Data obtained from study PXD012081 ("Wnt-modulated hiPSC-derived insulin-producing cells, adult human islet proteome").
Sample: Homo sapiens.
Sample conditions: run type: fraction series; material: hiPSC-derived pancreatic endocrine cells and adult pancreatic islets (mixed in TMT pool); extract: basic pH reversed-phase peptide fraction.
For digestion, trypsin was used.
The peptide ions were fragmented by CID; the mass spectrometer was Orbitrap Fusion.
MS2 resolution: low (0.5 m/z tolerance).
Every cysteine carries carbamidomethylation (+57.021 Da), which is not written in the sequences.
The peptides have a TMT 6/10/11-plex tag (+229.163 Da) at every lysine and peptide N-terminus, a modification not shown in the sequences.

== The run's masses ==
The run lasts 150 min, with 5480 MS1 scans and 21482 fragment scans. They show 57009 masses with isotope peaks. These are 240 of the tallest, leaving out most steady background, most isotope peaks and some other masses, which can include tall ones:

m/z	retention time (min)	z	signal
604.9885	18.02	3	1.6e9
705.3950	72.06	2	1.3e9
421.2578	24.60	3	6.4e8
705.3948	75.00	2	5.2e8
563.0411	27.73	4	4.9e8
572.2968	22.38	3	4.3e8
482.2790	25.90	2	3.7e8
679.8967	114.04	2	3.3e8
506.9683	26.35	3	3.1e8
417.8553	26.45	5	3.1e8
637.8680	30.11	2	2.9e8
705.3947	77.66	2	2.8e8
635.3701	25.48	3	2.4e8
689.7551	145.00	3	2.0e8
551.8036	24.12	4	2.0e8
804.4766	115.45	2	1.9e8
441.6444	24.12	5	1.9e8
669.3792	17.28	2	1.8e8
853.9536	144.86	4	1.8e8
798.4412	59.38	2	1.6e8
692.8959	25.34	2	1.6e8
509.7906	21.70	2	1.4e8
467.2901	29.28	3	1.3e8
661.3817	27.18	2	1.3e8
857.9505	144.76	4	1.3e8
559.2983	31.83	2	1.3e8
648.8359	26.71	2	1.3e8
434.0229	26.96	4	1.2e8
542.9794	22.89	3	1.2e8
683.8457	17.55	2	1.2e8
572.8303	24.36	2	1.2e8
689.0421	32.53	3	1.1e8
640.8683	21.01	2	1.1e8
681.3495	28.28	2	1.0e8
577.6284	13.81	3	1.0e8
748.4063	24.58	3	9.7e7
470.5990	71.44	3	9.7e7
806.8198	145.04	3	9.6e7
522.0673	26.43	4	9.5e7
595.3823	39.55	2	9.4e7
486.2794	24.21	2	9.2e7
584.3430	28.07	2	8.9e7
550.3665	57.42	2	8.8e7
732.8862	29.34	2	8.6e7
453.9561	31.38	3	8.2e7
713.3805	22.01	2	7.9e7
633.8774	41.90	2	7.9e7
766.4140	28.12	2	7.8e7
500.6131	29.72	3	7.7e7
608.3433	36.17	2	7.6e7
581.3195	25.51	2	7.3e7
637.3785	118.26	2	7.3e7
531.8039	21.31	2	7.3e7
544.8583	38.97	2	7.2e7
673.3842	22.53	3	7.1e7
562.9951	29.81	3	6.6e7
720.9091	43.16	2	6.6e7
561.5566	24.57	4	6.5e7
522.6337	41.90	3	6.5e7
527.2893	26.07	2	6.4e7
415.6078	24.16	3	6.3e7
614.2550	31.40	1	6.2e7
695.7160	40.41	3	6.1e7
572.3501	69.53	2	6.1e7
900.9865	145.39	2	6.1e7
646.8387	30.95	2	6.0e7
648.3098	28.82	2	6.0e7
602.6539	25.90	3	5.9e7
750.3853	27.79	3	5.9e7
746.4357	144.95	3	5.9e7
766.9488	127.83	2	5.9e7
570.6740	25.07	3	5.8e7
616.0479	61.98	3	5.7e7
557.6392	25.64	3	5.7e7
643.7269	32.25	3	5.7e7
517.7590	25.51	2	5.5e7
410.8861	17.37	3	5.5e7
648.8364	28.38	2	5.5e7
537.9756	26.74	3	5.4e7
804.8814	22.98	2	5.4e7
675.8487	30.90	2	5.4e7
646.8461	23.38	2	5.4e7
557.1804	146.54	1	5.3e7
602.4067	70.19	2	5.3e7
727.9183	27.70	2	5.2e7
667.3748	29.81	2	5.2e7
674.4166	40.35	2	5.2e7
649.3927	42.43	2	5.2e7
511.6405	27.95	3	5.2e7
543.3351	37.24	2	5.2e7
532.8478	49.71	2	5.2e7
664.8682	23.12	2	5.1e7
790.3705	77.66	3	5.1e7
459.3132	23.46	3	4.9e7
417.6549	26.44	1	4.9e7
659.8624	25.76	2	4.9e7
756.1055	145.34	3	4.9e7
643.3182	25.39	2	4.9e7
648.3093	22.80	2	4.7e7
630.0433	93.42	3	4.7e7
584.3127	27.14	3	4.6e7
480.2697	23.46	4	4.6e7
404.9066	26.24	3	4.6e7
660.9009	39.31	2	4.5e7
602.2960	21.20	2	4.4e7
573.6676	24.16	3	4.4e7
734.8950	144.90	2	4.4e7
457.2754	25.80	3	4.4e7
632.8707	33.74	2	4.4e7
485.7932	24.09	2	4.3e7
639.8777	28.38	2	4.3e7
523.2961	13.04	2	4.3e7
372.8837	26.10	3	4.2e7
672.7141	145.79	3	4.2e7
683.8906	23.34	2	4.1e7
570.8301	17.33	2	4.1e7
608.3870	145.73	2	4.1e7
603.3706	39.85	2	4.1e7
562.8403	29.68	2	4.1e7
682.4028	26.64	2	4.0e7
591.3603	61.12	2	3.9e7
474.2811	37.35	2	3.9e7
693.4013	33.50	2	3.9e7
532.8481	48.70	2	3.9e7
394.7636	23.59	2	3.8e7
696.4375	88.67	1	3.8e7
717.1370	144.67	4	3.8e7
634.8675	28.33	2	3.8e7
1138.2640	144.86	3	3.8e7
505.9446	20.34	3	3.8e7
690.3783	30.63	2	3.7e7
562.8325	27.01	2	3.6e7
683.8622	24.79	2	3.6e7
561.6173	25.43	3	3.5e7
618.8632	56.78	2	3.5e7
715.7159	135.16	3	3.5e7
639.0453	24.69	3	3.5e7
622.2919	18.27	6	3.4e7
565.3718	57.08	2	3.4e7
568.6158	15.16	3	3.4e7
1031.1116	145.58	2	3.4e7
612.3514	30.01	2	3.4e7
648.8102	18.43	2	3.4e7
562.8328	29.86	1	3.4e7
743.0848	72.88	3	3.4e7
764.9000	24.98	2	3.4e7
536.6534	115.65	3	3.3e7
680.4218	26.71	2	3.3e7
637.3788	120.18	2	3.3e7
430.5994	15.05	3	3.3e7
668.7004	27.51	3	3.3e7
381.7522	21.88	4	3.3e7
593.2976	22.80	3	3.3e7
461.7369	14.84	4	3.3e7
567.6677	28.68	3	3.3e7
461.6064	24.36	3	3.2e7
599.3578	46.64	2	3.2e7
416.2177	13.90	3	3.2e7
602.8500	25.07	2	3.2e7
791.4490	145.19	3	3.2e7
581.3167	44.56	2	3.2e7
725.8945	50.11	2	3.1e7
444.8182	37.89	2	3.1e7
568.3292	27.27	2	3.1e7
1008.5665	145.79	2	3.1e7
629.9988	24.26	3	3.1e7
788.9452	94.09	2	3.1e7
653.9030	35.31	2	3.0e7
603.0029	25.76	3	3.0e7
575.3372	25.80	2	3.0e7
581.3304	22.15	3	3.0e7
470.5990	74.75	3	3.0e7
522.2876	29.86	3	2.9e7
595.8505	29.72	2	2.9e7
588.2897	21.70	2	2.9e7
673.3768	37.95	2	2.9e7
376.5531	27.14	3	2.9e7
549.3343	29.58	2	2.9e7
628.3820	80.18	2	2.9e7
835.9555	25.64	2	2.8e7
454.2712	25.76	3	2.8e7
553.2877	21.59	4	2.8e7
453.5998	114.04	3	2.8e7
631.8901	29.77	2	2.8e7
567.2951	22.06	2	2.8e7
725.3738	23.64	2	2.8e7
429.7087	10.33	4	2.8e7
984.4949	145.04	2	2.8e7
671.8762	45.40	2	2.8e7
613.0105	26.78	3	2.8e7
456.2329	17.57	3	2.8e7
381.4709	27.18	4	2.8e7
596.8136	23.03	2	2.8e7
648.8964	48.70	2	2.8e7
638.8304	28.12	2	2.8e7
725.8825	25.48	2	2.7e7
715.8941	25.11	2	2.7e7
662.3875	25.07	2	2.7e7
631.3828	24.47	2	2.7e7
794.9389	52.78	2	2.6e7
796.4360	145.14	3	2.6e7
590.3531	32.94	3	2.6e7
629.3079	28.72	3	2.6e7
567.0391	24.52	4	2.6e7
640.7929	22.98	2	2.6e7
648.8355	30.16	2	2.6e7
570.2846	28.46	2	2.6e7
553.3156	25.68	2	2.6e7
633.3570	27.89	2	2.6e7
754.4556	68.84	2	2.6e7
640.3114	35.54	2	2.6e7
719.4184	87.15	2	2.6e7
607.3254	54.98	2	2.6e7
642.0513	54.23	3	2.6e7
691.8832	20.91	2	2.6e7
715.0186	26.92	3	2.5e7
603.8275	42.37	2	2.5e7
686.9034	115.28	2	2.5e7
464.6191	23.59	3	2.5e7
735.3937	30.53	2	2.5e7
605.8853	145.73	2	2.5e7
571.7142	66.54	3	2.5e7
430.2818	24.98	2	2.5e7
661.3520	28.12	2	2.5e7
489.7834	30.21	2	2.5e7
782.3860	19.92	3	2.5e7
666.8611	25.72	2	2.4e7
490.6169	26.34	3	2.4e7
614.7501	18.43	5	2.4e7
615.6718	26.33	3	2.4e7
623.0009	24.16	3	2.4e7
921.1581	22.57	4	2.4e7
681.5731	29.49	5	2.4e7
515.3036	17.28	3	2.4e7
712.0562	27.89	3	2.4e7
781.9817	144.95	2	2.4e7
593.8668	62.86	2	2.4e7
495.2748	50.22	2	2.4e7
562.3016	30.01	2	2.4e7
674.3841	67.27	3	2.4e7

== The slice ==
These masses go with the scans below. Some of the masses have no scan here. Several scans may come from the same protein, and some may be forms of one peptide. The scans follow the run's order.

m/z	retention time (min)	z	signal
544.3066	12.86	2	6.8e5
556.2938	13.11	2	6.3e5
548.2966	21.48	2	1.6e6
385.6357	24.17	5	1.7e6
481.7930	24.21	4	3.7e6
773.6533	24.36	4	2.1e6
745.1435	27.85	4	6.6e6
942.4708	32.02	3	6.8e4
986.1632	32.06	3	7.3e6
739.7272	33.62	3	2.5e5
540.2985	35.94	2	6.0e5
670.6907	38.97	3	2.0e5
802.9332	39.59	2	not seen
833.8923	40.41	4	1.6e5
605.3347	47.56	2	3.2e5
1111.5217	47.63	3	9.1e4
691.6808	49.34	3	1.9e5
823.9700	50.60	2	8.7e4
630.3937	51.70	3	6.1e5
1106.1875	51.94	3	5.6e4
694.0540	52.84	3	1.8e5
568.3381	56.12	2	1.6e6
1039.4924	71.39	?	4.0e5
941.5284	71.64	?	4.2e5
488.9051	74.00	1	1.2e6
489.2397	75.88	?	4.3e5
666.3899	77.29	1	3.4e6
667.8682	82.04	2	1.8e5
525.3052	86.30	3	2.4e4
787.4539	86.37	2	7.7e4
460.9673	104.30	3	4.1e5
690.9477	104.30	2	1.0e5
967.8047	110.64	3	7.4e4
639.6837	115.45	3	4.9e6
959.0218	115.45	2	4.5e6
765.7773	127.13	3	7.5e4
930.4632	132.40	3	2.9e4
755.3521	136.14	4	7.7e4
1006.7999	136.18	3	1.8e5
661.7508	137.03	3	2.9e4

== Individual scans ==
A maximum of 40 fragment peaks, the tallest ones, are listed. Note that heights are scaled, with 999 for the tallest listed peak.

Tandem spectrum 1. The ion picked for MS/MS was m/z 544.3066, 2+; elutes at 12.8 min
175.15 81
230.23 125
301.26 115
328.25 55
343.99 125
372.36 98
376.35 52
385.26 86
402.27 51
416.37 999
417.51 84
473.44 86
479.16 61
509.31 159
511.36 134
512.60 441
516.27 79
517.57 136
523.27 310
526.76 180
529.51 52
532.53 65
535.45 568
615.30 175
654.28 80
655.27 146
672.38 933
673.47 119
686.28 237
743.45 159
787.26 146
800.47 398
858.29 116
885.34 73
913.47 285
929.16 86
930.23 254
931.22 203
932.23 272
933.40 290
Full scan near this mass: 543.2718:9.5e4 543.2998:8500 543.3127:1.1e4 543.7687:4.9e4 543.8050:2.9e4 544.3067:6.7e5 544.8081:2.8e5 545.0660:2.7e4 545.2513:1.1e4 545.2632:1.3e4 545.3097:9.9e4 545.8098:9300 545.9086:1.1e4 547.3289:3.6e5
Matched peaks: [(175.15, "y(1) +R"), (402.27, "y(4) +GGL"), (473.44, "y(5) +A"), (672.38, "y(7) +QA"), (787.26, "y(8) +D"), (301.26, "b(1) +A"), (416.37, "b(2) +D"), (615.30, "b(4) +QA"), (686.28, "b(5) +A"), (743.45, "b(6) +G"), (800.47, "b(7) +G"), (913.47, "b(8) +L"), (328.25, "y(3)-17"), (655.27, "y(7)-17"), (516.27, "a(3)"), (385.26, "y(4)-17 or y(8)-18^2"), (535.45, "p-18^2"), (417.51, "b(2)+i"), (673.47, "y(7)+i")]
Leading candidate: ADQAAGGLR
ID confidence: 99%

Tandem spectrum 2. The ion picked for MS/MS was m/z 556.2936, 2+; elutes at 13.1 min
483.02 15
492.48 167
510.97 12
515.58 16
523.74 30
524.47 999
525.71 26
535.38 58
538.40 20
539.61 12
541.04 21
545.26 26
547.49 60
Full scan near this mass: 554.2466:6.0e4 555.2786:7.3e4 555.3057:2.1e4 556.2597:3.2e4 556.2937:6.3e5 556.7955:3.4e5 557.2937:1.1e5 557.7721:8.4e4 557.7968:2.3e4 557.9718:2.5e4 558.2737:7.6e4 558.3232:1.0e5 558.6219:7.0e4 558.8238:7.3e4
Matched peaks: [(547.49, "p-18^2")]
Leading candidate: ALM[Oxidation]ASM[Oxidation]AR
ID confidence: 60%

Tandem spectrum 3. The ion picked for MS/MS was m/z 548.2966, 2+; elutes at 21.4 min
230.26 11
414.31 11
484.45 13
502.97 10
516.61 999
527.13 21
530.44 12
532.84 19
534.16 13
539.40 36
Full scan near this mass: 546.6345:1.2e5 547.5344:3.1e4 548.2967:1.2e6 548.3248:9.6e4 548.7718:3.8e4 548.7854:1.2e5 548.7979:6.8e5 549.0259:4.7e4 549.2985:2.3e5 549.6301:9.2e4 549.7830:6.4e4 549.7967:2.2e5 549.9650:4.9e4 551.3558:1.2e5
Matched peaks: [(527.13, "b(3)-18"), (539.40, "p-18^2")]
Leading candidate: ALMASM[Oxidation]AR
ID confidence: 40%
Other contenders: ALM[Oxidation]ASMAR - 15%

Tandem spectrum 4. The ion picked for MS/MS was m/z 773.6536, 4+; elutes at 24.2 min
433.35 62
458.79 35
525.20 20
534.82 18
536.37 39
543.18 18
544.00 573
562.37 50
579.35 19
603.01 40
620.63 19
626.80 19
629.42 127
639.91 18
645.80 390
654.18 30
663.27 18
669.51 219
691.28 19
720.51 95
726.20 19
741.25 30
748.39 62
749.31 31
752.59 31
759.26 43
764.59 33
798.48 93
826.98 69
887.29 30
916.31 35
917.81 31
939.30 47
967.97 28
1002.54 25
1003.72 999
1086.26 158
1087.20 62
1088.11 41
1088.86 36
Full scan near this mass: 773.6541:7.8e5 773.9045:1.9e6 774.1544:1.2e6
Matched peaks: [(433.35, "y(2) +GK"), (562.37, "y(3) +E"), (748.39, "y(5) +GE"), (916.31, "y(7) +PA"), (458.79, "y(7)^2"), (1086.26, "y(9) +P[Oxidation]G"), (720.51, "y(13)^2"), (917.81, "y(18)^2"), (536.37, "b(6)^2"), (629.42, "b(8)^2 +GE"), (798.48, "b(12)^2"), (826.98, "b(13)^2 +G"), (967.97, "b(16)^2 +PQG"), (1003.72, "b(17)^2 +A"), (544.00, "y(9)^2 or b(3)"), (749.31, "y(5)+i"), (1087.20, "y(9)+i")]
Leading candidate: GEQGP[Oxidation]KGEP[Oxidation]GPAGPQGAP[Oxidation]GPAGEEGK
ID confidence: 50%

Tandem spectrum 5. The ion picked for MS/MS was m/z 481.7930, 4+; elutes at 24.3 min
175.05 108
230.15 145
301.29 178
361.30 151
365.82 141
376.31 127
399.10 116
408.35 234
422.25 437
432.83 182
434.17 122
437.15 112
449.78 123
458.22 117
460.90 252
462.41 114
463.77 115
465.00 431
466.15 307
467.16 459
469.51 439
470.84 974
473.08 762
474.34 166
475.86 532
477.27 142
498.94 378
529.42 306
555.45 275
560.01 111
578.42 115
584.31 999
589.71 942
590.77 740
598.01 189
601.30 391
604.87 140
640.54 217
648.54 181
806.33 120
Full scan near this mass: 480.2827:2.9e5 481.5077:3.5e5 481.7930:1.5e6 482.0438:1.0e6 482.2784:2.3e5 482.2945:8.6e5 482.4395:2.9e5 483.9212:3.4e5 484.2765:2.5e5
Matched peaks: [(175.05, "y(1) +R"), (408.35, "y(5)^2"), (465.00, "y(6)^2 +I"), (529.42, "y(7)^2 +E"), (598.01, "y(8)^2 +H"), (399.10, "y(8)^3"), (648.54, "y(9)^2 +T"), (432.83, "y(9)^3"), (475.86, "y(10)^3 +E"), (365.82, "b(4)^2"), (434.17, "b(5)^2 +H"), (498.94, "b(6)^2 +E"), (555.45, "b(7)^2 +I"), (604.87, "b(8)^2 +V"), (640.54, "b(9)^2 +A"), (584.31, "b(11)^3 +LK"), (601.30, "a(3)")]
Leading candidate: NRETHEIVALKR
ID confidence: 99%

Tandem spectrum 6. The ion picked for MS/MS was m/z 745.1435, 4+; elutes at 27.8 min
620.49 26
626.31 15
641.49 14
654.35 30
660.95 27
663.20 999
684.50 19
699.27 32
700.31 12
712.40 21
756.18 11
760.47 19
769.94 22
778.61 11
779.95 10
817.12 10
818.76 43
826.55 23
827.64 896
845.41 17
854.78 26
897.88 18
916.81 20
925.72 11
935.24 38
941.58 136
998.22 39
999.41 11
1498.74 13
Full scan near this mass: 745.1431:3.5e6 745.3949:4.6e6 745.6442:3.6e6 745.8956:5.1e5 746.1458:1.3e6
Matched peaks: [(699.27, "y(7)"), (663.20, "y(13)^2"), (712.40, "b(6)"), (620.49, "b(9)^2 +GP[Oxidation]K"), (769.94, "b(13)^2"), (827.64, "b(14)^2 +D"), (660.95, "b(17)^3 +P[Oxidation]GR"), (854.78, "b(23)^3"), (935.24, "b(26)^3 +P[Oxidation]GA"), (700.31, "y(7)+i")]
Leading candidate: GPSGLAGP[Oxidation]KGANGDP[Oxidation]GRP[Oxidation]GEP[Oxidation]GLP[Oxidation]GAR
ID confidence: 35%

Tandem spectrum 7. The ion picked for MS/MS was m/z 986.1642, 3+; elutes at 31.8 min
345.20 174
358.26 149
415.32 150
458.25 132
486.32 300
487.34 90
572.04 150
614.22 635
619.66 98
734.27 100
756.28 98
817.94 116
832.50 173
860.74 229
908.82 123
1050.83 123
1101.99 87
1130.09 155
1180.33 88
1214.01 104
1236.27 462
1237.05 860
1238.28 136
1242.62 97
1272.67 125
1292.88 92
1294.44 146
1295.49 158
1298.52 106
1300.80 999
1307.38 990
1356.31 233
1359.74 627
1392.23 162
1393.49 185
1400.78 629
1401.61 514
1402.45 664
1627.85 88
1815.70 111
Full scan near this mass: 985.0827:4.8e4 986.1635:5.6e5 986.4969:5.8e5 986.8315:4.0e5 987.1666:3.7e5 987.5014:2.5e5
Matched peaks: [(345.20, "y(3) +P[Oxidation]GR"), (756.28, "y(8)"), (619.66, "y(13)^2"), (1236.27, "y(27)^2"), (358.26, "b(1) +Q"), (415.32, "b(2) +G"), (486.32, "b(3) +A"), (572.04, "b(10)^2"), (734.27, "b(14)^2"), (860.74, "b(17)^2 +PVG"), (908.82, "b(18)^2 +P"), (1050.83, "b(21)^2 +P[Oxidation]GL"), (1214.01, "b(25)^2"), (1242.62, "b(26)^2 +G"), (458.25, "a(3)"), (487.34, "b(3)+i")]
Leading candidate: QGAP[Oxidation]GASGDRGPP[Oxidation]GPVGPP[Oxidation]GLTGPAGEP[Oxidation]GR
ID confidence: 30%
Other contenders: QGAP[Oxidation]GASGDRGP[Oxidation]PGPVGPP[Oxidation]GLTGPAGEP[Oxidation]GR - 5%

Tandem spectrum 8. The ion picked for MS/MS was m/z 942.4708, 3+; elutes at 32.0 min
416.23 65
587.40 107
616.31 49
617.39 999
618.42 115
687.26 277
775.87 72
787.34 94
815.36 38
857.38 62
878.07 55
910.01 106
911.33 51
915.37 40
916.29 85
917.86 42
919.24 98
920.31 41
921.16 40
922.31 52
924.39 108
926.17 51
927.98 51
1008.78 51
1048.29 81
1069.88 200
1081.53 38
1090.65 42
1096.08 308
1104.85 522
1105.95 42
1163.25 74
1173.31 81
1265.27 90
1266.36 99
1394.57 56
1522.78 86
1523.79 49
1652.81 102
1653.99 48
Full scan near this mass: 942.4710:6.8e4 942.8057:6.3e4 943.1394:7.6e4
Matched peaks: [(617.39, "y(4)"), (787.34, "y(6) +GI"), (1173.31, "y(10)"), (587.40, "y(10)^2"), (1069.88, "y(22)^2"), (416.23, "b(2) +GE"), (687.26, "b(5) +P[Oxidation]GT"), (857.38, "b(7) +P[Oxidation]G"), (1266.36, "b(12)"), (1394.57, "b(14) +GA"), (1652.81, "b(17) +SGN"), (1048.29, "b(22)^2"), (1104.85, "b(23)^2 +I"), (1096.08, "b(23)-18^2"), (916.29, "a(8)"), (618.42, "y(4)+i"), (1653.99, "b(17)+i")]
Leading candidate: GEP[Oxidation]GTP[Oxidation]GSPGPAGASGNP[Oxidation]GTDGIP[Oxidation]GAK
ID confidence: 20%
Other contenders: GEP[Oxidation]GTPGSP[Oxidation]GPAGASGNP[Oxidation]GTDGIP[Oxidation]GAK - 15%

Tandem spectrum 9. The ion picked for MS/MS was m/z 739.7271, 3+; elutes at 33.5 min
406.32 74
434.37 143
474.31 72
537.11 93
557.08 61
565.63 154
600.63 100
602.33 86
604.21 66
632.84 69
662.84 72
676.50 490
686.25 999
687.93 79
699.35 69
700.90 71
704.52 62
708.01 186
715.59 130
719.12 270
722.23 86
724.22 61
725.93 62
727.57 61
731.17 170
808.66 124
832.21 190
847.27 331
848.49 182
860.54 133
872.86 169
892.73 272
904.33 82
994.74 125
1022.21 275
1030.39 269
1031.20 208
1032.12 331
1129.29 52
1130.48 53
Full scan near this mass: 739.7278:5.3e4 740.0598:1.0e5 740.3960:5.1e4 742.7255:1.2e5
Matched peaks: [(474.31, "y(4)"), (602.33, "y(6) +GA"), (537.11, "y(8)^2 +P[Oxidation]K"), (565.63, "y(9)^2 +G"), (600.63, "y(10)^2 +A"), (686.25, "y(12)^2 +GL"), (892.73, "y(16)^2"), (434.37, "b(2) +GF"), (604.21, "b(4) +P[Oxidation]G"), (847.27, "b(6) +QD"), (904.33, "b(7) +G"), (808.66, "b(12)^2"), (872.86, "b(14)^2 +GA"), (1022.21, "b(17)^2 +P[Oxidation]GE"), (406.32, "a(2)")]
Leading candidate: GFP[Oxidation]GQDGLAGP[Oxidation]KGAP[Oxidation]GER
ID confidence: 70%

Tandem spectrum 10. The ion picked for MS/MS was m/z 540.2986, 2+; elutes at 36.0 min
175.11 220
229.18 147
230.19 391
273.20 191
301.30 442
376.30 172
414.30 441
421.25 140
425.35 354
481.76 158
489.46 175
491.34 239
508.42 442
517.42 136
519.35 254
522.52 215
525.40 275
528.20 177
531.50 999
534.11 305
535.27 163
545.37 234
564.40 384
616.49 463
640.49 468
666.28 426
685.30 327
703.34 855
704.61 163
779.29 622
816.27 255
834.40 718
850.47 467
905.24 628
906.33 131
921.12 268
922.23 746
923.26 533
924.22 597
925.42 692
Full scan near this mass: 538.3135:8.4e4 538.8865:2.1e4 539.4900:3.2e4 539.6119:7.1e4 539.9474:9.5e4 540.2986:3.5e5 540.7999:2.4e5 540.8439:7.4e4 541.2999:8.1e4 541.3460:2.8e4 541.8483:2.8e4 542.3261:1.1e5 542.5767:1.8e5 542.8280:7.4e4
Matched peaks: [(175.11, "y(1) +R"), (666.28, "y(6)"), (779.29, "y(7) +L"), (301.30, "b(1) +A"), (414.30, "b(2) +L"), (545.37, "b(3) +M"), (616.49, "b(4) +A"), (703.34, "b(5) +S"), (834.40, "b(6) +M"), (229.18, "y(2)-17"), (816.27, "b(6)-18"), (273.20, "a(1)"), (517.42, "a(3)"), (531.50, "p-18^2")]
Leading candidate: ALMASMAR
ID confidence: 99%

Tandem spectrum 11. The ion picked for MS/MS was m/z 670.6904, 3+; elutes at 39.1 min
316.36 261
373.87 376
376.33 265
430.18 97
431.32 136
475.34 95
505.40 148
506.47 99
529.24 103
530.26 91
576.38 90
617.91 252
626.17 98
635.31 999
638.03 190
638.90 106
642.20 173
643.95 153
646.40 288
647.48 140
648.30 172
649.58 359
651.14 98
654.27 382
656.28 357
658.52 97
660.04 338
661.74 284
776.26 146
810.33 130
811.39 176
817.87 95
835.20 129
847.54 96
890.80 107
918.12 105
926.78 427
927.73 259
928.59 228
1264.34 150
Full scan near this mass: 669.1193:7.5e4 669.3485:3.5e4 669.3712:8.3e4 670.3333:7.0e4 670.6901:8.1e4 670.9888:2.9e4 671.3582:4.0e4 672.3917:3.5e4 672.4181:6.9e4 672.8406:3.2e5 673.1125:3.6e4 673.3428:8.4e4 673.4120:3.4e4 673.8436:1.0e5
Matched peaks: [(376.33, "y(1) +K"), (475.34, "y(2) +V"), (316.36, "y(3)^2 +R"), (373.87, "y(4)^2 +D"), (431.32, "y(5)^2 +D"), (617.91, "y(8)^2 +LME"), (847.54, "y(12)^2"), (776.26, "b(5)"), (817.87, "b(12)^2")]
Leading candidate: STTQELMEDDRVK
ID confidence: 99%

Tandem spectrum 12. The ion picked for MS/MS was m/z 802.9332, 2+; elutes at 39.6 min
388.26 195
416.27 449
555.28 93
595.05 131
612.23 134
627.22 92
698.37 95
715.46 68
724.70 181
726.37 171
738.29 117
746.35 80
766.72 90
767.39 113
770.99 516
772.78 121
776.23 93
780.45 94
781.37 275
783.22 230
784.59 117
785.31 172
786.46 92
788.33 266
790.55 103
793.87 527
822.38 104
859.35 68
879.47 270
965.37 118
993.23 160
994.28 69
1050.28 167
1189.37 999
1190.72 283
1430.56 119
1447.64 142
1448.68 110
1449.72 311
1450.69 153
Matched peaks: [(555.28, "y(5)"), (612.23, "y(6) +G"), (822.38, "y(8) +PI"), (879.47, "y(9) +G"), (1189.37, "y(13)"), (416.27, "b(2) +GE"), (627.22, "b(5) +PGG"), (726.37, "b(6) +V"), (783.22, "b(7) +G"), (993.23, "b(9) +PI"), (1050.28, "b(10) +G"), (1430.56, "b(14)"), (388.26, "a(2)"), (698.37, "a(6)"), (965.37, "a(9)"), (595.05, "y(6)-17 or y(13)^2"), (793.87, "p-18^2"), (994.28, "b(9)+i")]
Leading candidate: GEPGGVGPIGPPGER
ID confidence: 99%

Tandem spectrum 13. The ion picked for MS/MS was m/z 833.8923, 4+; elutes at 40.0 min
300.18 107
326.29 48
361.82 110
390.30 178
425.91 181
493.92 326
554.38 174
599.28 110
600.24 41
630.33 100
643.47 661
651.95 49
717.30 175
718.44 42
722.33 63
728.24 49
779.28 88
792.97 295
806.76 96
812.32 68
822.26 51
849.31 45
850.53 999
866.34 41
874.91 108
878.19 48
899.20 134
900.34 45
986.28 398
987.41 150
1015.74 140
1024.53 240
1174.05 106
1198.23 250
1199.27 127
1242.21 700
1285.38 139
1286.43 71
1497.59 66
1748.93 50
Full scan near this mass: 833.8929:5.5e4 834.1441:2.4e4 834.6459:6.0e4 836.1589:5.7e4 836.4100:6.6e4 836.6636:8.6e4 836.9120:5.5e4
Matched peaks: [(630.33, "y(6)"), (717.30, "y(7) +S"), (986.28, "y(10) +P[Oxidation]GV"), (493.92, "y(10)^2"), (1285.38, "y(13) +P[Oxidation]GE"), (643.47, "y(13)^2"), (792.97, "y(16)^2 +P[Oxidation]GE"), (878.19, "y(18)^2 +GN"), (1242.21, "y(25)^2"), (554.38, "b(4)"), (326.29, "b(5)^2 +P"), (722.33, "b(6) +A"), (361.82, "b(6)^2"), (779.28, "b(7) +G"), (390.30, "b(7)^2"), (425.91, "b(8)^2 +A"), (651.95, "b(13)^2"), (1748.93, "b(17)"), (874.91, "b(17)^2"), (1024.53, "b(20)^2 +P[Oxidation]GE"), (1174.05, "b(23)^2 +P[Oxidation]GE"), (1015.74, "b(20)-18^2 or y(20)^2"), (718.44, "y(7)+i"), (987.41, "y(10)+i"), (1286.43, "y(13)+i")]
Leading candidate: GPP[Oxidation]GPAGAP[Oxidation]GPQGFQGNP[Oxidation]GEP[Oxidation]GEP[Oxidation]GVSGPMGP[Oxidation]R
ID confidence: 25%
Other contenders: GP[Oxidation]PGPAGAP[Oxidation]GPQGFQGNP[Oxidation]GEP[Oxidation]GEP[Oxidation]GVSGPM[Oxidation]GPR - 10%

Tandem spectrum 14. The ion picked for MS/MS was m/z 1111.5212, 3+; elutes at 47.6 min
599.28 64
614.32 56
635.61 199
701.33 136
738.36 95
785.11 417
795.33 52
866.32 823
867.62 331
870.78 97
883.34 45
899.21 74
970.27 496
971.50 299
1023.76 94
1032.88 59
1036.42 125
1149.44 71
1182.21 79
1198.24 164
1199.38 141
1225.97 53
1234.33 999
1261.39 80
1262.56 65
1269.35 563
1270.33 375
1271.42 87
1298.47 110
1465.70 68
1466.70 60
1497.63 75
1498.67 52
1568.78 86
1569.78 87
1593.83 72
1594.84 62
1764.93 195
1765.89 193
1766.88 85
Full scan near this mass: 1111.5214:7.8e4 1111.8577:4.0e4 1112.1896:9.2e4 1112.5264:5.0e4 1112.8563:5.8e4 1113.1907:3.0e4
Matched peaks: [(614.32, "y(6)"), (701.33, "y(7) +S"), (970.27, "y(10) +P[Oxidation]GV"), (635.61, "y(13)^2 +P[Oxidation]GE"), (1568.78, "y(16) +P[Oxidation]GE"), (785.11, "y(16)^2"), (870.78, "y(18)^2 +GN"), (1149.44, "y(23)^2"), (1234.33, "y(25)^2 +P[Oxidation]G"), (1298.47, "y(27)^2 +GA"), (738.36, "b(6)"), (795.33, "b(7) +G"), (866.32, "b(8) +A"), (1261.39, "b(12)"), (1465.70, "b(14) +GF"), (1593.83, "b(15) +Q"), (1764.93, "b(17) +GN"), (883.34, "b(17)^2"), (1032.88, "b(20)^2 +P[Oxidation]GE"), (1182.21, "b(23)^2 +P[Oxidation]GE"), (1036.42, "b(10) or y(21)^2"), (1269.35, "y(13) or y(26)^2"), (1262.56, "b(12)+i"), (1466.70, "b(14)+i"), (1569.78, "y(16)+i"), (1594.84, "b(15)+i"), (1765.89, "b(17)+i")]
Leading candidate: GP[Oxidation]P[Oxidation]GPAGAP[Oxidation]GPQGFQGNP[Oxidation]GEP[Oxidation]GEP[Oxidation]GVSGPMGPR
ID confidence: 20%
Other contenders: GPP[Oxidation]GP[Oxidation]AGAP[Oxidation]GPQGFQGNP[Oxidation]GEP[Oxidation]GEP[Oxidation]GVSGPMGPR - 20%

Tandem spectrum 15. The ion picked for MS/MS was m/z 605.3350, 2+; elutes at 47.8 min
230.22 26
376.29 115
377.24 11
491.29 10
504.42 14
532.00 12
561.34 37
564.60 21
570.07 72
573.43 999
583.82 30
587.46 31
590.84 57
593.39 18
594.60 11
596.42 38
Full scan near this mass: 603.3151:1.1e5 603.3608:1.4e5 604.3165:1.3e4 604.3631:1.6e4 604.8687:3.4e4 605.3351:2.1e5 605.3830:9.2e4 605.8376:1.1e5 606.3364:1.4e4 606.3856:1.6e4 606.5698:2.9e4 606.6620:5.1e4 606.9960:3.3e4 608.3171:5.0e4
Matched peaks: [(230.22, "y(4)^2"), (587.46, "b(3)-17"), (596.42, "p-18^2")]
Leading candidate: FNLM[Oxidation]QVGR
ID confidence: 90%

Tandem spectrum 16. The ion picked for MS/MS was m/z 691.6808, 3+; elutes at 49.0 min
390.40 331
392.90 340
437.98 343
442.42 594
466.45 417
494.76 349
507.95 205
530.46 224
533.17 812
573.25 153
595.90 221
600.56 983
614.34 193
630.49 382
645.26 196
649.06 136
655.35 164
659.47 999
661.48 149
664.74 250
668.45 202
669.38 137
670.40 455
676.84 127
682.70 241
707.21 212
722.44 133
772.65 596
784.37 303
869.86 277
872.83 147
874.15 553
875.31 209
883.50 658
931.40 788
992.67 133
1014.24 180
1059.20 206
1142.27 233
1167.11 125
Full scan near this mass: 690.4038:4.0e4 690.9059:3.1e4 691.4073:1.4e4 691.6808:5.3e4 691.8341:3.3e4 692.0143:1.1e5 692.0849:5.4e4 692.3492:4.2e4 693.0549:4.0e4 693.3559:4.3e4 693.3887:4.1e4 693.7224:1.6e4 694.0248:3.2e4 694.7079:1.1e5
Matched peaks: [(573.25, "y(5)"), (630.49, "y(6) +G"), (874.15, "y(8) +PM[Oxidation]"), (437.98, "y(8)^2"), (931.40, "y(9) +G"), (466.45, "y(9)^2"), (1059.20, "y(10) +Q"), (530.46, "y(10)^2"), (595.90, "y(11)^2 +M"), (645.26, "y(12)^2 +V"), (614.34, "b(5)"), (784.37, "b(7) +LG"), (883.50, "b(8) +V"), (507.95, "b(9)^2 +M"), (600.56, "b(11)^2 +QG"), (649.06, "b(12)^2 +P"), (722.44, "b(13)^2 +M[Oxidation]"), (872.83, "b(16)^2 +GPM[Oxidation]"), (875.31, "y(8)+i")]
Leading candidate: AGGAQLGVMQGPM[Oxidation]GPM[Oxidation]GPR
ID confidence: 90%

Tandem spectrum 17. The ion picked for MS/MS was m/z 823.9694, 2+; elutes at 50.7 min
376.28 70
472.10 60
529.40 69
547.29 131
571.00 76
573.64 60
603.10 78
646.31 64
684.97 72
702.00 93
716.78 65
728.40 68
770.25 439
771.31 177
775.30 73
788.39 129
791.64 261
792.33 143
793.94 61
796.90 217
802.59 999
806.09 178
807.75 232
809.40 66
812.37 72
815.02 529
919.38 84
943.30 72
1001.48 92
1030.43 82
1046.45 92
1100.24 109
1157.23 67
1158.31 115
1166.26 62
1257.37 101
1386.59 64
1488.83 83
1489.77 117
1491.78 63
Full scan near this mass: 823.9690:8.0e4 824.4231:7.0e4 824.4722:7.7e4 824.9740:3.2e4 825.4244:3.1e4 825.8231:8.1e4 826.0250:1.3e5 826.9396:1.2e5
Matched peaks: [(376.28, "y(1) +K"), (547.29, "y(3) +GN"), (646.31, "y(4) +V"), (919.38, "y(6) +CL"), (728.40, "b(4)"), (1001.48, "b(6) +CL"), (529.40, "y(3)-18"), (1030.43, "y(7)-17"), (815.02, "p-18^2")]
Leading candidate: EIQQCLVGNK
ID confidence: 99%

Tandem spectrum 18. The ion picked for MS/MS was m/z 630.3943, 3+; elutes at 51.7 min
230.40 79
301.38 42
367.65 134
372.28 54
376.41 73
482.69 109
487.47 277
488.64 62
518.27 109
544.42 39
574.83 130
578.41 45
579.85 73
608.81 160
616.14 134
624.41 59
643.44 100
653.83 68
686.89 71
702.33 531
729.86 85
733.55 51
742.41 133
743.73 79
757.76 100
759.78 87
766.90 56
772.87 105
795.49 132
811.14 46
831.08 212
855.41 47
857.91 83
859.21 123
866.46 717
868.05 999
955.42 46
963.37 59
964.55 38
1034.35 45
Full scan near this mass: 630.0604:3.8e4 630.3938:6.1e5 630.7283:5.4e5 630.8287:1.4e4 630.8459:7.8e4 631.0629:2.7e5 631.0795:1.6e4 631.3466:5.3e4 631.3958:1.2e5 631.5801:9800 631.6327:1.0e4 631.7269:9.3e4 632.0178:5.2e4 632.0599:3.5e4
Matched peaks: [(376.41, "y(1) +K"), (518.27, "y(5)^2"), (574.83, "y(6)^2 +L"), (643.44, "b(4)"), (742.41, "b(5) +V"), (855.41, "b(6) +L"), (757.76, "b(10)^2"), (487.47, "y(2)-18"), (488.64, "y(2)-18+i")]
Leading candidate: LNADVLKTAEK
ID confidence: 90%

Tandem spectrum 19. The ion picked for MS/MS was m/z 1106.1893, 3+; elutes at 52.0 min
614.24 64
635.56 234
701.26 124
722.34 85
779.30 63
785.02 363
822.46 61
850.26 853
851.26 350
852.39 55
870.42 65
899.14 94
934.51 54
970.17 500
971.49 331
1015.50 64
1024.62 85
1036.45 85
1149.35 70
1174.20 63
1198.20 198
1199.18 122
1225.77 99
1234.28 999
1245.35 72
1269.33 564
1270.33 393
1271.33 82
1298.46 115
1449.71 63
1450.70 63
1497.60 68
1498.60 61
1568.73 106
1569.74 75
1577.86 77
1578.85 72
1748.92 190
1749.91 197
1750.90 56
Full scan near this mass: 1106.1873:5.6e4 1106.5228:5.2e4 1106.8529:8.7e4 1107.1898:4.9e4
Matched peaks: [(614.24, "y(6)"), (701.26, "y(7) +S"), (970.17, "y(10) +P[Oxidation]GV"), (635.56, "y(13)^2 +P[Oxidation]GE"), (1568.73, "y(16) +P[Oxidation]GE"), (785.02, "y(16)^2"), (870.42, "y(18)^2 +GN"), (934.51, "y(19)^2 +Q"), (1036.45, "y(21)^2 +GF"), (1149.35, "y(23)^2 +PQ"), (1234.28, "y(25)^2 +P[Oxidation]G"), (1298.46, "y(27)^2 +GA"), (722.34, "b(6)"), (779.30, "b(7) +G"), (850.26, "b(8) +A"), (1245.35, "b(12)"), (1449.71, "b(14) +GF"), (1577.86, "b(15) +Q"), (1748.92, "b(17) +GN"), (1024.62, "b(20)^2 +P[Oxidation]GE"), (1174.20, "b(23)^2 +P[Oxidation]GE"), (1015.50, "b(20)-18^2"), (822.46, "a(8)"), (1269.33, "y(13) or y(26)^2"), (851.26, "b(8)+i"), (1450.70, "b(14)+i"), (1569.74, "y(16)+i"), (1578.85, "b(15)+i"), (1749.91, "b(17)+i")]
Leading candidate: GPP[Oxidation]GPAGAP[Oxidation]GPQGFQGNP[Oxidation]GEP[Oxidation]GEP[Oxidation]GVSGPMGPR
ID confidence: 30%

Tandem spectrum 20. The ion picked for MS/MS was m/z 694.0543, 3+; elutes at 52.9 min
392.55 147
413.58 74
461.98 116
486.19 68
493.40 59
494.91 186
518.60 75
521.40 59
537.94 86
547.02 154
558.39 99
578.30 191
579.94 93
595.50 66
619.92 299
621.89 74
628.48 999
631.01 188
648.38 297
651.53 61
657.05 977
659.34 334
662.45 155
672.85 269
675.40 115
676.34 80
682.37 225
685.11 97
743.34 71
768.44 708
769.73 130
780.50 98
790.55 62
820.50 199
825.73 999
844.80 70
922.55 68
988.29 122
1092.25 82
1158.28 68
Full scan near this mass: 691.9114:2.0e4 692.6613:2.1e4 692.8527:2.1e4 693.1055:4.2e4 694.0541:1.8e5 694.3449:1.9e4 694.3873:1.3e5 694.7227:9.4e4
Matched peaks: none
Leading candidate: not identified

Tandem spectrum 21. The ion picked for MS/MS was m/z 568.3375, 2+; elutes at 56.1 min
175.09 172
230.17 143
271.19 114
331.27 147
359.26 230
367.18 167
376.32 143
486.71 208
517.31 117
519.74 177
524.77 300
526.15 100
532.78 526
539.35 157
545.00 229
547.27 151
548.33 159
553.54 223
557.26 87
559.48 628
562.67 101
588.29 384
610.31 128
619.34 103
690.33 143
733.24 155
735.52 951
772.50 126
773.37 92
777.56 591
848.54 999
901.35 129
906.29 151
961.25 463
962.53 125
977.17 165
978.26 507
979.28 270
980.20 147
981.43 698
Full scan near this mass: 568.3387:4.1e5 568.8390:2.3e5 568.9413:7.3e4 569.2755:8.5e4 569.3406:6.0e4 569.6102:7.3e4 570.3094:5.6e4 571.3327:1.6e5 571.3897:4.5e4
Matched peaks: [(175.09, "y(1) +R"), (548.33, "y(4) +FLL"), (619.34, "y(5) +A"), (690.33, "y(6) +A"), (777.56, "y(7) +S"), (359.26, "b(1) +E"), (517.31, "b(3) +SA"), (588.29, "b(4) +A"), (735.52, "b(5) +F"), (848.54, "b(6) +L"), (271.19, "y(2)-17"), (331.27, "a(1)"), (559.48, "p-18^2")]
Leading candidate: ESAAFLLR
ID confidence: 99%

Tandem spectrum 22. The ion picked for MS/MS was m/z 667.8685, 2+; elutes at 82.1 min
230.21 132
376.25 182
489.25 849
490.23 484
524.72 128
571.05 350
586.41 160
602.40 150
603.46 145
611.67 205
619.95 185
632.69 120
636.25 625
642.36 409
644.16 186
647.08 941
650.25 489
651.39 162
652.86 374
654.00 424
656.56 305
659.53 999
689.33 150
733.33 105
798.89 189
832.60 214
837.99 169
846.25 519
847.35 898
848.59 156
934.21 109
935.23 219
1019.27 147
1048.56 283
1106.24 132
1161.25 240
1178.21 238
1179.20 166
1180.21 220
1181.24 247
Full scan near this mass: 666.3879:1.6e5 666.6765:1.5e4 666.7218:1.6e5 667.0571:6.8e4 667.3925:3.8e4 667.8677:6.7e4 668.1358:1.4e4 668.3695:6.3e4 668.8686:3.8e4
Matched peaks: [(733.33, "y(6)"), (846.25, "y(7) +L"), (489.25, "b(3) +SGD"), (602.40, "b(4) +L"), (689.33, "b(5) +S"), (934.21, "b(7) +MN")]
Leading candidate: SGDLSMNLLR
ID confidence: 90%

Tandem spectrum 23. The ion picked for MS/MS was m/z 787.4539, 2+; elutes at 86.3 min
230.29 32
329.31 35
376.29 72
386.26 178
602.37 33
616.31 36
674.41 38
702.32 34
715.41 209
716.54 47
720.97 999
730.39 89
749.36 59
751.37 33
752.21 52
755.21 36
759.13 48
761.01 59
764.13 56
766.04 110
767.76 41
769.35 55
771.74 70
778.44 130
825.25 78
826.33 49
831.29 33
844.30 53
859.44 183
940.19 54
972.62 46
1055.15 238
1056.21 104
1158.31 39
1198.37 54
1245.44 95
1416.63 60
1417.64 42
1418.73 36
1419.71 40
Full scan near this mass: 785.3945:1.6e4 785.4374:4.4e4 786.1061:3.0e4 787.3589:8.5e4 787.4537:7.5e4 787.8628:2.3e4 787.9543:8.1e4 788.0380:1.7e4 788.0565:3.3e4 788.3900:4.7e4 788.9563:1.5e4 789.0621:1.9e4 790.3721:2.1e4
Matched peaks: [(376.29, "y(1) +K"), (715.41, "y(4) +PLE"), (844.30, "y(5) +E"), (972.62, "y(6) +Q"), (1245.44, "y(8) +SW"), (329.31, "b(1) +V"), (602.37, "b(3) +SW"), (730.39, "b(4) +Q"), (859.44, "b(5) +E"), (702.32, "a(4)"), (778.44, "p-18^2"), (716.54, "y(4)+i")]
Leading candidate: VSWQEPLEK
ID confidence: 99%

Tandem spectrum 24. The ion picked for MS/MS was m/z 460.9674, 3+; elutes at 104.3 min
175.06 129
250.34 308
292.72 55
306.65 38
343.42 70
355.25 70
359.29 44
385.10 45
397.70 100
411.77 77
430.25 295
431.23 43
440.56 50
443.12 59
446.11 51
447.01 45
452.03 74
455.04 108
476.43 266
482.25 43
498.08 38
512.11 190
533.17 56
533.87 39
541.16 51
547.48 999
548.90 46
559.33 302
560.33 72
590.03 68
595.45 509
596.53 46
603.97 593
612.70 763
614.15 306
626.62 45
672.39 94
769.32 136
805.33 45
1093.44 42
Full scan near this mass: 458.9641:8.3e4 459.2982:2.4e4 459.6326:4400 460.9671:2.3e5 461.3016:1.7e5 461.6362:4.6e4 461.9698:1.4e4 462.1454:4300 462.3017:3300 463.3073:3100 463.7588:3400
Matched peaks: [(175.06, "y(1) +R"), (359.29, "y(3) +AL"), (430.25, "y(4) +A"), (559.33, "y(5) +E"), (672.39, "y(6) +L"), (769.32, "y(7) +P"), (385.10, "y(7)^2"), (250.34, "b(2)^2 +LR"), (306.65, "b(3)^2 +L"), (355.25, "b(4)^2 +P"), (411.77, "b(5)^2 +L"), (476.43, "b(6)^2 +E"), (512.11, "b(7)^2 +A"), (547.48, "b(8)^2 +A"), (603.97, "b(9)^2 +L"), (482.25, "b(2)-17"), (455.04, "p-18^3"), (431.23, "y(4)+i"), (560.33, "y(5)+i")]
Leading candidate: LRLPLEAALR
ID confidence: 99%

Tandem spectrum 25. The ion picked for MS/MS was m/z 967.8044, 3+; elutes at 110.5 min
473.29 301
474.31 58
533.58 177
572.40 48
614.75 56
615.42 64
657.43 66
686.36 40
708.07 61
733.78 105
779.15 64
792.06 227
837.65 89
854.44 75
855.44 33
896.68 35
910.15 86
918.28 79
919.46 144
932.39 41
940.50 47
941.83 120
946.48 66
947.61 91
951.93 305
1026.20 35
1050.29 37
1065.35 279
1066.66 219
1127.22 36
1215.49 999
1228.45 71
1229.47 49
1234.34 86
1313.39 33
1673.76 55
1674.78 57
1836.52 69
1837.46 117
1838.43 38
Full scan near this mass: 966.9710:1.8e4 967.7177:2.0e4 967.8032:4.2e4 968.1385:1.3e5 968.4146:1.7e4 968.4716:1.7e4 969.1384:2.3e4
Matched peaks: [(473.29, "y(2) +PK"), (572.40, "y(3) +V"), (686.36, "y(4) +N"), (854.44, "y(6) +PA"), (1065.35, "y(8) +PN"), (533.58, "y(8)^2"), (1228.45, "y(9) +Y"), (614.75, "y(9)^2"), (1026.20, "b(6)"), (1127.22, "b(7) +T"), (1313.39, "b(9) +GE"), (1673.76, "b(12) +TCV"), (837.65, "b(12)^2"), (1836.52, "b(13) +Y"), (1215.49, "b(19)^2"), (910.15, "b(13)-18^2 or b(13)-17^2"), (474.31, "y(2)+i"), (855.44, "y(6)+i"), (1229.47, "y(9)+i"), (1674.78, "b(12)+i")]
Leading candidate: VFCNM[Oxidation]ETGETCVYPNPANVPK
ID confidence: 90%

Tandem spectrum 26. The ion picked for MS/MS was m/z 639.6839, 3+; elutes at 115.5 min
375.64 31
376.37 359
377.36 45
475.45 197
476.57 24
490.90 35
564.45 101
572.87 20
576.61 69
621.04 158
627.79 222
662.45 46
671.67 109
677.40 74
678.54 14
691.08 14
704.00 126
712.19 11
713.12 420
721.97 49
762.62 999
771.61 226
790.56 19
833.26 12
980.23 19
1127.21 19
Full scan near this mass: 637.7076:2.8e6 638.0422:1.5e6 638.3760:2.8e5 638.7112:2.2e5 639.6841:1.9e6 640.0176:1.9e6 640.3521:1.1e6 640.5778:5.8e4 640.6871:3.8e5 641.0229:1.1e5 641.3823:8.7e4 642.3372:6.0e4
Matched peaks: [(376.37, "y(1) +K"), (475.45, "y(2) +V"), (576.61, "y(3) +T"), (677.40, "y(4) +T"), (790.56, "y(5) +I"), (490.90, "b(7)^2"), (564.45, "b(8)^2 +F"), (621.04, "b(9)^2 +I"), (671.67, "b(10)^2 +T"), (721.97, "b(11)^2 +T"), (771.61, "b(12)^2 +V"), (662.45, "b(10)-18^2"), (713.12, "b(11)-18^2"), (762.62, "b(12)-18^2"), (377.36, "y(1)+i"), (476.57, "y(2)+i"), (678.54, "y(4)+i")]
Leading candidate: DTN[Deamidated]GSQFFITTVK
ID confidence: 90%
Other contenders: DTNGSQ[Deamidated]FFITTVK - 5%

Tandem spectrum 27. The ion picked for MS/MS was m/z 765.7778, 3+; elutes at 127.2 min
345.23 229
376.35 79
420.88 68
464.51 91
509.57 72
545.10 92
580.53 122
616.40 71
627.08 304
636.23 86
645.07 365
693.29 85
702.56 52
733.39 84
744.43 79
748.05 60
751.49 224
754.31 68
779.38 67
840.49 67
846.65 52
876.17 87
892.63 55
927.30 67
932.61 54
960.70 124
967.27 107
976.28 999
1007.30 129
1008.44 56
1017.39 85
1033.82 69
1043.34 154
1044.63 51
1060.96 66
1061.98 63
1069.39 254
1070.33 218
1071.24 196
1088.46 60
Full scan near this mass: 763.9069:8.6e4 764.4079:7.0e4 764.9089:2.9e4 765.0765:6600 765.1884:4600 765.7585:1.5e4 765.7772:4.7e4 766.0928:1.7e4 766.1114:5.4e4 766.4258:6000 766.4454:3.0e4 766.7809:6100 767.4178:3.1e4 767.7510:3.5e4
Matched peaks: [(376.35, "y(1) +K"), (733.39, "y(2) +K"), (846.65, "y(3) +L"), (1017.39, "y(5) +GN"), (509.57, "y(5)^2"), (580.53, "y(7)^2 +AA"), (645.07, "y(8)^2 +E"), (702.56, "y(9)^2 +D"), (840.49, "y(11)^2 +YL"), (876.17, "y(12)^2 +A"), (932.61, "y(13)^2 +I"), (976.28, "y(14)^2 +S"), (345.23, "b(1) +N[Deamidated]"), (616.40, "b(4) +SIA"), (779.38, "b(5) +Y"), (892.63, "b(6) +L"), (1007.30, "b(7) +D"), (693.29, "y(9)-18^2"), (967.27, "y(14)-18^2"), (545.10, "b(3) or y(6)^2"), (960.70, "y(4) or b(14)^2"), (1008.44, "b(7)+i")]
Leading candidate: N[Deamidated]SIAYLDEAAGNLKK
ID confidence: 99%

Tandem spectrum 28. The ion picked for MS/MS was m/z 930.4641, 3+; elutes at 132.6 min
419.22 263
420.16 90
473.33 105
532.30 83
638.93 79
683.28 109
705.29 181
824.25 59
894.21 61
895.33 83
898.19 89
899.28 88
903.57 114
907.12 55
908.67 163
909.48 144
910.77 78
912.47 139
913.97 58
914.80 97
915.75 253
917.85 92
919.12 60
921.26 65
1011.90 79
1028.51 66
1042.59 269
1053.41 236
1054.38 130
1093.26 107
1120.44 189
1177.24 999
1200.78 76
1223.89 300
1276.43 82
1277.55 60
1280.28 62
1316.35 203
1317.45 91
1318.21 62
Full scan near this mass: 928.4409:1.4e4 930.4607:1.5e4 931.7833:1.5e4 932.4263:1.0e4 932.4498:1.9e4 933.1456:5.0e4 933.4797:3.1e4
Matched peaks: none
Leading candidate: no reliable match

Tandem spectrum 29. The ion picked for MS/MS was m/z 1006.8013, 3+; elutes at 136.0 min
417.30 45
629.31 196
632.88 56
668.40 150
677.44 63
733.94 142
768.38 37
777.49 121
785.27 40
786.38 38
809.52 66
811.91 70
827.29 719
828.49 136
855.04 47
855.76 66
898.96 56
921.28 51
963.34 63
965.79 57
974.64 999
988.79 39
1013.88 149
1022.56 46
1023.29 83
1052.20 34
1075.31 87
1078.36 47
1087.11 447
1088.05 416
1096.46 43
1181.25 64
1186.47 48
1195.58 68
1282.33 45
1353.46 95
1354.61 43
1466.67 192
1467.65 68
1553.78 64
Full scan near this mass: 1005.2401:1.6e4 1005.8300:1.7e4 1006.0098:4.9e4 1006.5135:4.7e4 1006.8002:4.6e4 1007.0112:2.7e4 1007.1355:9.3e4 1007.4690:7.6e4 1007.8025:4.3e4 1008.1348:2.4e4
Matched peaks: [(417.30, "y(4)"), (629.31, "y(6) +PD"), (827.29, "y(8) +PT"), (974.64, "y(9) +F"), (1075.31, "y(10) +T"), (921.28, "b(6)"), (1282.33, "b(9) +MET"), (1353.46, "b(10) +A"), (1466.67, "b(11) +L"), (1553.78, "b(12) +S"), (1023.29, "b(17)^2"), (1096.46, "b(18)^2 +F"), (1195.58, "b(20)^2 +PT"), (811.91, "b(13)-18^2"), (898.96, "b(15)-18^2"), (963.34, "b(16)-18^2"), (1013.88, "b(17)-18^2"), (828.49, "y(8)+i"), (1354.61, "b(10)+i"), (1467.65, "b(11)+i")]
Leading candidate: GYVDQEMETALSSSSETFPTPDGQGR
ID confidence: 90%

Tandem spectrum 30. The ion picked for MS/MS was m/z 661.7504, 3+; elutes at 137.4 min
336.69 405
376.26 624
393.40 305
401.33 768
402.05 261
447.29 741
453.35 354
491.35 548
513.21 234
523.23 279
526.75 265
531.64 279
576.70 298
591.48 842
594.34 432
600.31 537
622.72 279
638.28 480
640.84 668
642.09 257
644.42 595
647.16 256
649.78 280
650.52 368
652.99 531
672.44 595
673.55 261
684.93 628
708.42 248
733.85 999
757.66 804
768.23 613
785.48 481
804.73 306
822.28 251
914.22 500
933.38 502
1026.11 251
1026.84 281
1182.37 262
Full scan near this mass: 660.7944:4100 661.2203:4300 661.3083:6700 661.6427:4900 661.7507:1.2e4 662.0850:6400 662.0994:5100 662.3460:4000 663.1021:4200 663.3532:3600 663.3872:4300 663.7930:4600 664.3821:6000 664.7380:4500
Matched peaks: [(644.42, "y(6)"), (757.66, "y(7) +L"), (649.78, "y(12)^2"), (401.33, "b(3)^2 +VKD"), (1026.84, "b(5) +QP")]
Leading candidate: VKDQPLSLTLAALR
ID confidence: 45%

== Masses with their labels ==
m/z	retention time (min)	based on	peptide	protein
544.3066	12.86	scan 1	ADQAAGGLR	COL2A1
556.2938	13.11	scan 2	ALM[Oxidation]ASM[Oxidation]AR (uncertain)	MAGED2, if the peptide is right
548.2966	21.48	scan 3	ALMASM[Oxidation]AR (only a guess)	MAGED2, if the peptide is right
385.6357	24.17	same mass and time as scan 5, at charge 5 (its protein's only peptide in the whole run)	NRETHEIVALKR	CDK5 (rests on one peptide)
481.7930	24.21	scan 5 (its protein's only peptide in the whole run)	NRETHEIVALKR	CDK5 (rests on one peptide)
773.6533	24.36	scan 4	GEQGP[Oxidation]KGEP[Oxidation]GPAGPQGAP[Oxidation]GPAGEEGK (uncertain)	COL2A1, if the peptide is right
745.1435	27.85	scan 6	GPSGLAGP[Oxidation]KGANGDP[Oxidation]GRP[Oxidation]GEP[Oxidation]GLP[Oxidation]GAR (only a guess)	COL2A1, if the peptide is right
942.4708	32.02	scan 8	GEP[Oxidation]GTP[Oxidation]GSPGPAGASGNP[Oxidation]GTDGIP[Oxidation]GAK (only a guess)	COL2A1, if the peptide is right
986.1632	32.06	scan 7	QGAP[Oxidation]GASGDRGPP[Oxidation]GPVGPP[Oxidation]GLTGPAGEP[Oxidation]GR (only a guess)	COL2A1, if the peptide is right
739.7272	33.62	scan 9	GFP[Oxidation]GQDGLAGP[Oxidation]KGAP[Oxidation]GER (uncertain)	COL2A1, if the peptide is right
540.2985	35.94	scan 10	ALMASMAR	MAGED2
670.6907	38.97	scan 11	STTQELMEDDRVK	EPPK1
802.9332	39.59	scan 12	GEPGGVGPIGPPGER	COL2A1
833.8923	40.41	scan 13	GPP[Oxidation]GPAGAP[Oxidation]GPQGFQGNP[Oxidation]GEP[Oxidation]GEP[Oxidation]GVSGPMGP[Oxidation]R (only a guess)	COL2A1, if the peptide is right
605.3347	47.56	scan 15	FNLM[Oxidation]QVGR	GAPVD1
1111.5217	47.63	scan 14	GP[Oxidation]P[Oxidation]GPAGAP[Oxidation]GPQGFQGNP[Oxidation]GEP[Oxidation]GEP[Oxidation]GVSGPMGPR (only a guess)	COL2A1, if the peptide is right
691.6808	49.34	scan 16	AGGAQLGVMQGPM[Oxidation]GPM[Oxidation]GPR	COL2A1
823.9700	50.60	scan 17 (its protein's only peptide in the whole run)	EIQQCLVGNK	SNX25 (rests on one peptide)
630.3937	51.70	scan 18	LNADVLKTAEK	GAPVD1
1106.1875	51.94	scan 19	GPP[Oxidation]GPAGAP[Oxidation]GPQGFQGNP[Oxidation]GEP[Oxidation]GEP[Oxidation]GVSGPMGPR (only a guess)	COL2A1, if the peptide is right
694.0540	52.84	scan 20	not assigned	-
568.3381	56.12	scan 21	ESAAFLLR	NOL4L (or a close relative)
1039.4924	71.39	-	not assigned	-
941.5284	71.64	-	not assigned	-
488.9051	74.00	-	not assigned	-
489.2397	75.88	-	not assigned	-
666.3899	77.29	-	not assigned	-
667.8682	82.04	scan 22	SGDLSMNLLR	SRGAP3
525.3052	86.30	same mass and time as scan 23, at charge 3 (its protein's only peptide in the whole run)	VSWQEPLEK	SDK1 (rests on one peptide)
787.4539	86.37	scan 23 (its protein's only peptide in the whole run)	VSWQEPLEK	SDK1 (rests on one peptide)
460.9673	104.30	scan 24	LRLPLEAALR	EPPK1
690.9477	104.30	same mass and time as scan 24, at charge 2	LRLPLEAALR	EPPK1
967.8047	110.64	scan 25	VFCNM[Oxidation]ETGETCVYPNPANVPK	COL2A1
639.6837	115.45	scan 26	DTN[Deamidated]GSQFFITTVK (site uncertain)	PPIB
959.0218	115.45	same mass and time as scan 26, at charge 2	DTN[Deamidated]GSQFFITTVK (site uncertain)	PPIB
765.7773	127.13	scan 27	N[Deamidated]SIAYLDEAAGNLKK	COL2A1
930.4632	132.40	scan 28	not assigned	-
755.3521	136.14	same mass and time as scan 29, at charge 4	GYVDQEMETALSSSSETFPTPDGQGR	EPPK1
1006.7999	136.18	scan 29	GYVDQEMETALSSSSETFPTPDGQGR	EPPK1
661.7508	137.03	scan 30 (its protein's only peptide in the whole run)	VKDQPLSLTLAALR (only a guess)	TATDN2, if the peptide is right (rests on one peptide)

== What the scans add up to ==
- Scans 1, 12, 16, 25 and 27: 5 peptides of Collagen alpha-1(II) chain (COL2A1, P02458). These scans cover residues 191-209, 495-509, 1241-1249, 1313-1333 and 1395-1409 of its 1487 residues. Scans 4, 6, 7, 8, 9, 13, 14 and 19 may belong here too.
- Scans 11, 24 and 29: 3 peptides of Epiplakin (EPPK1, P58107). These scans cover residues 411-420, 1067-1092 and 2205-2217 of its 5088 residues.
- Scans 15 and 18: 2 peptides of GTPase-activating protein and VPS9 domain-containing protein 1 (GAPVD1, Q14C86). These scans cover residues 30-40 and 339-346 of its 1478 residues.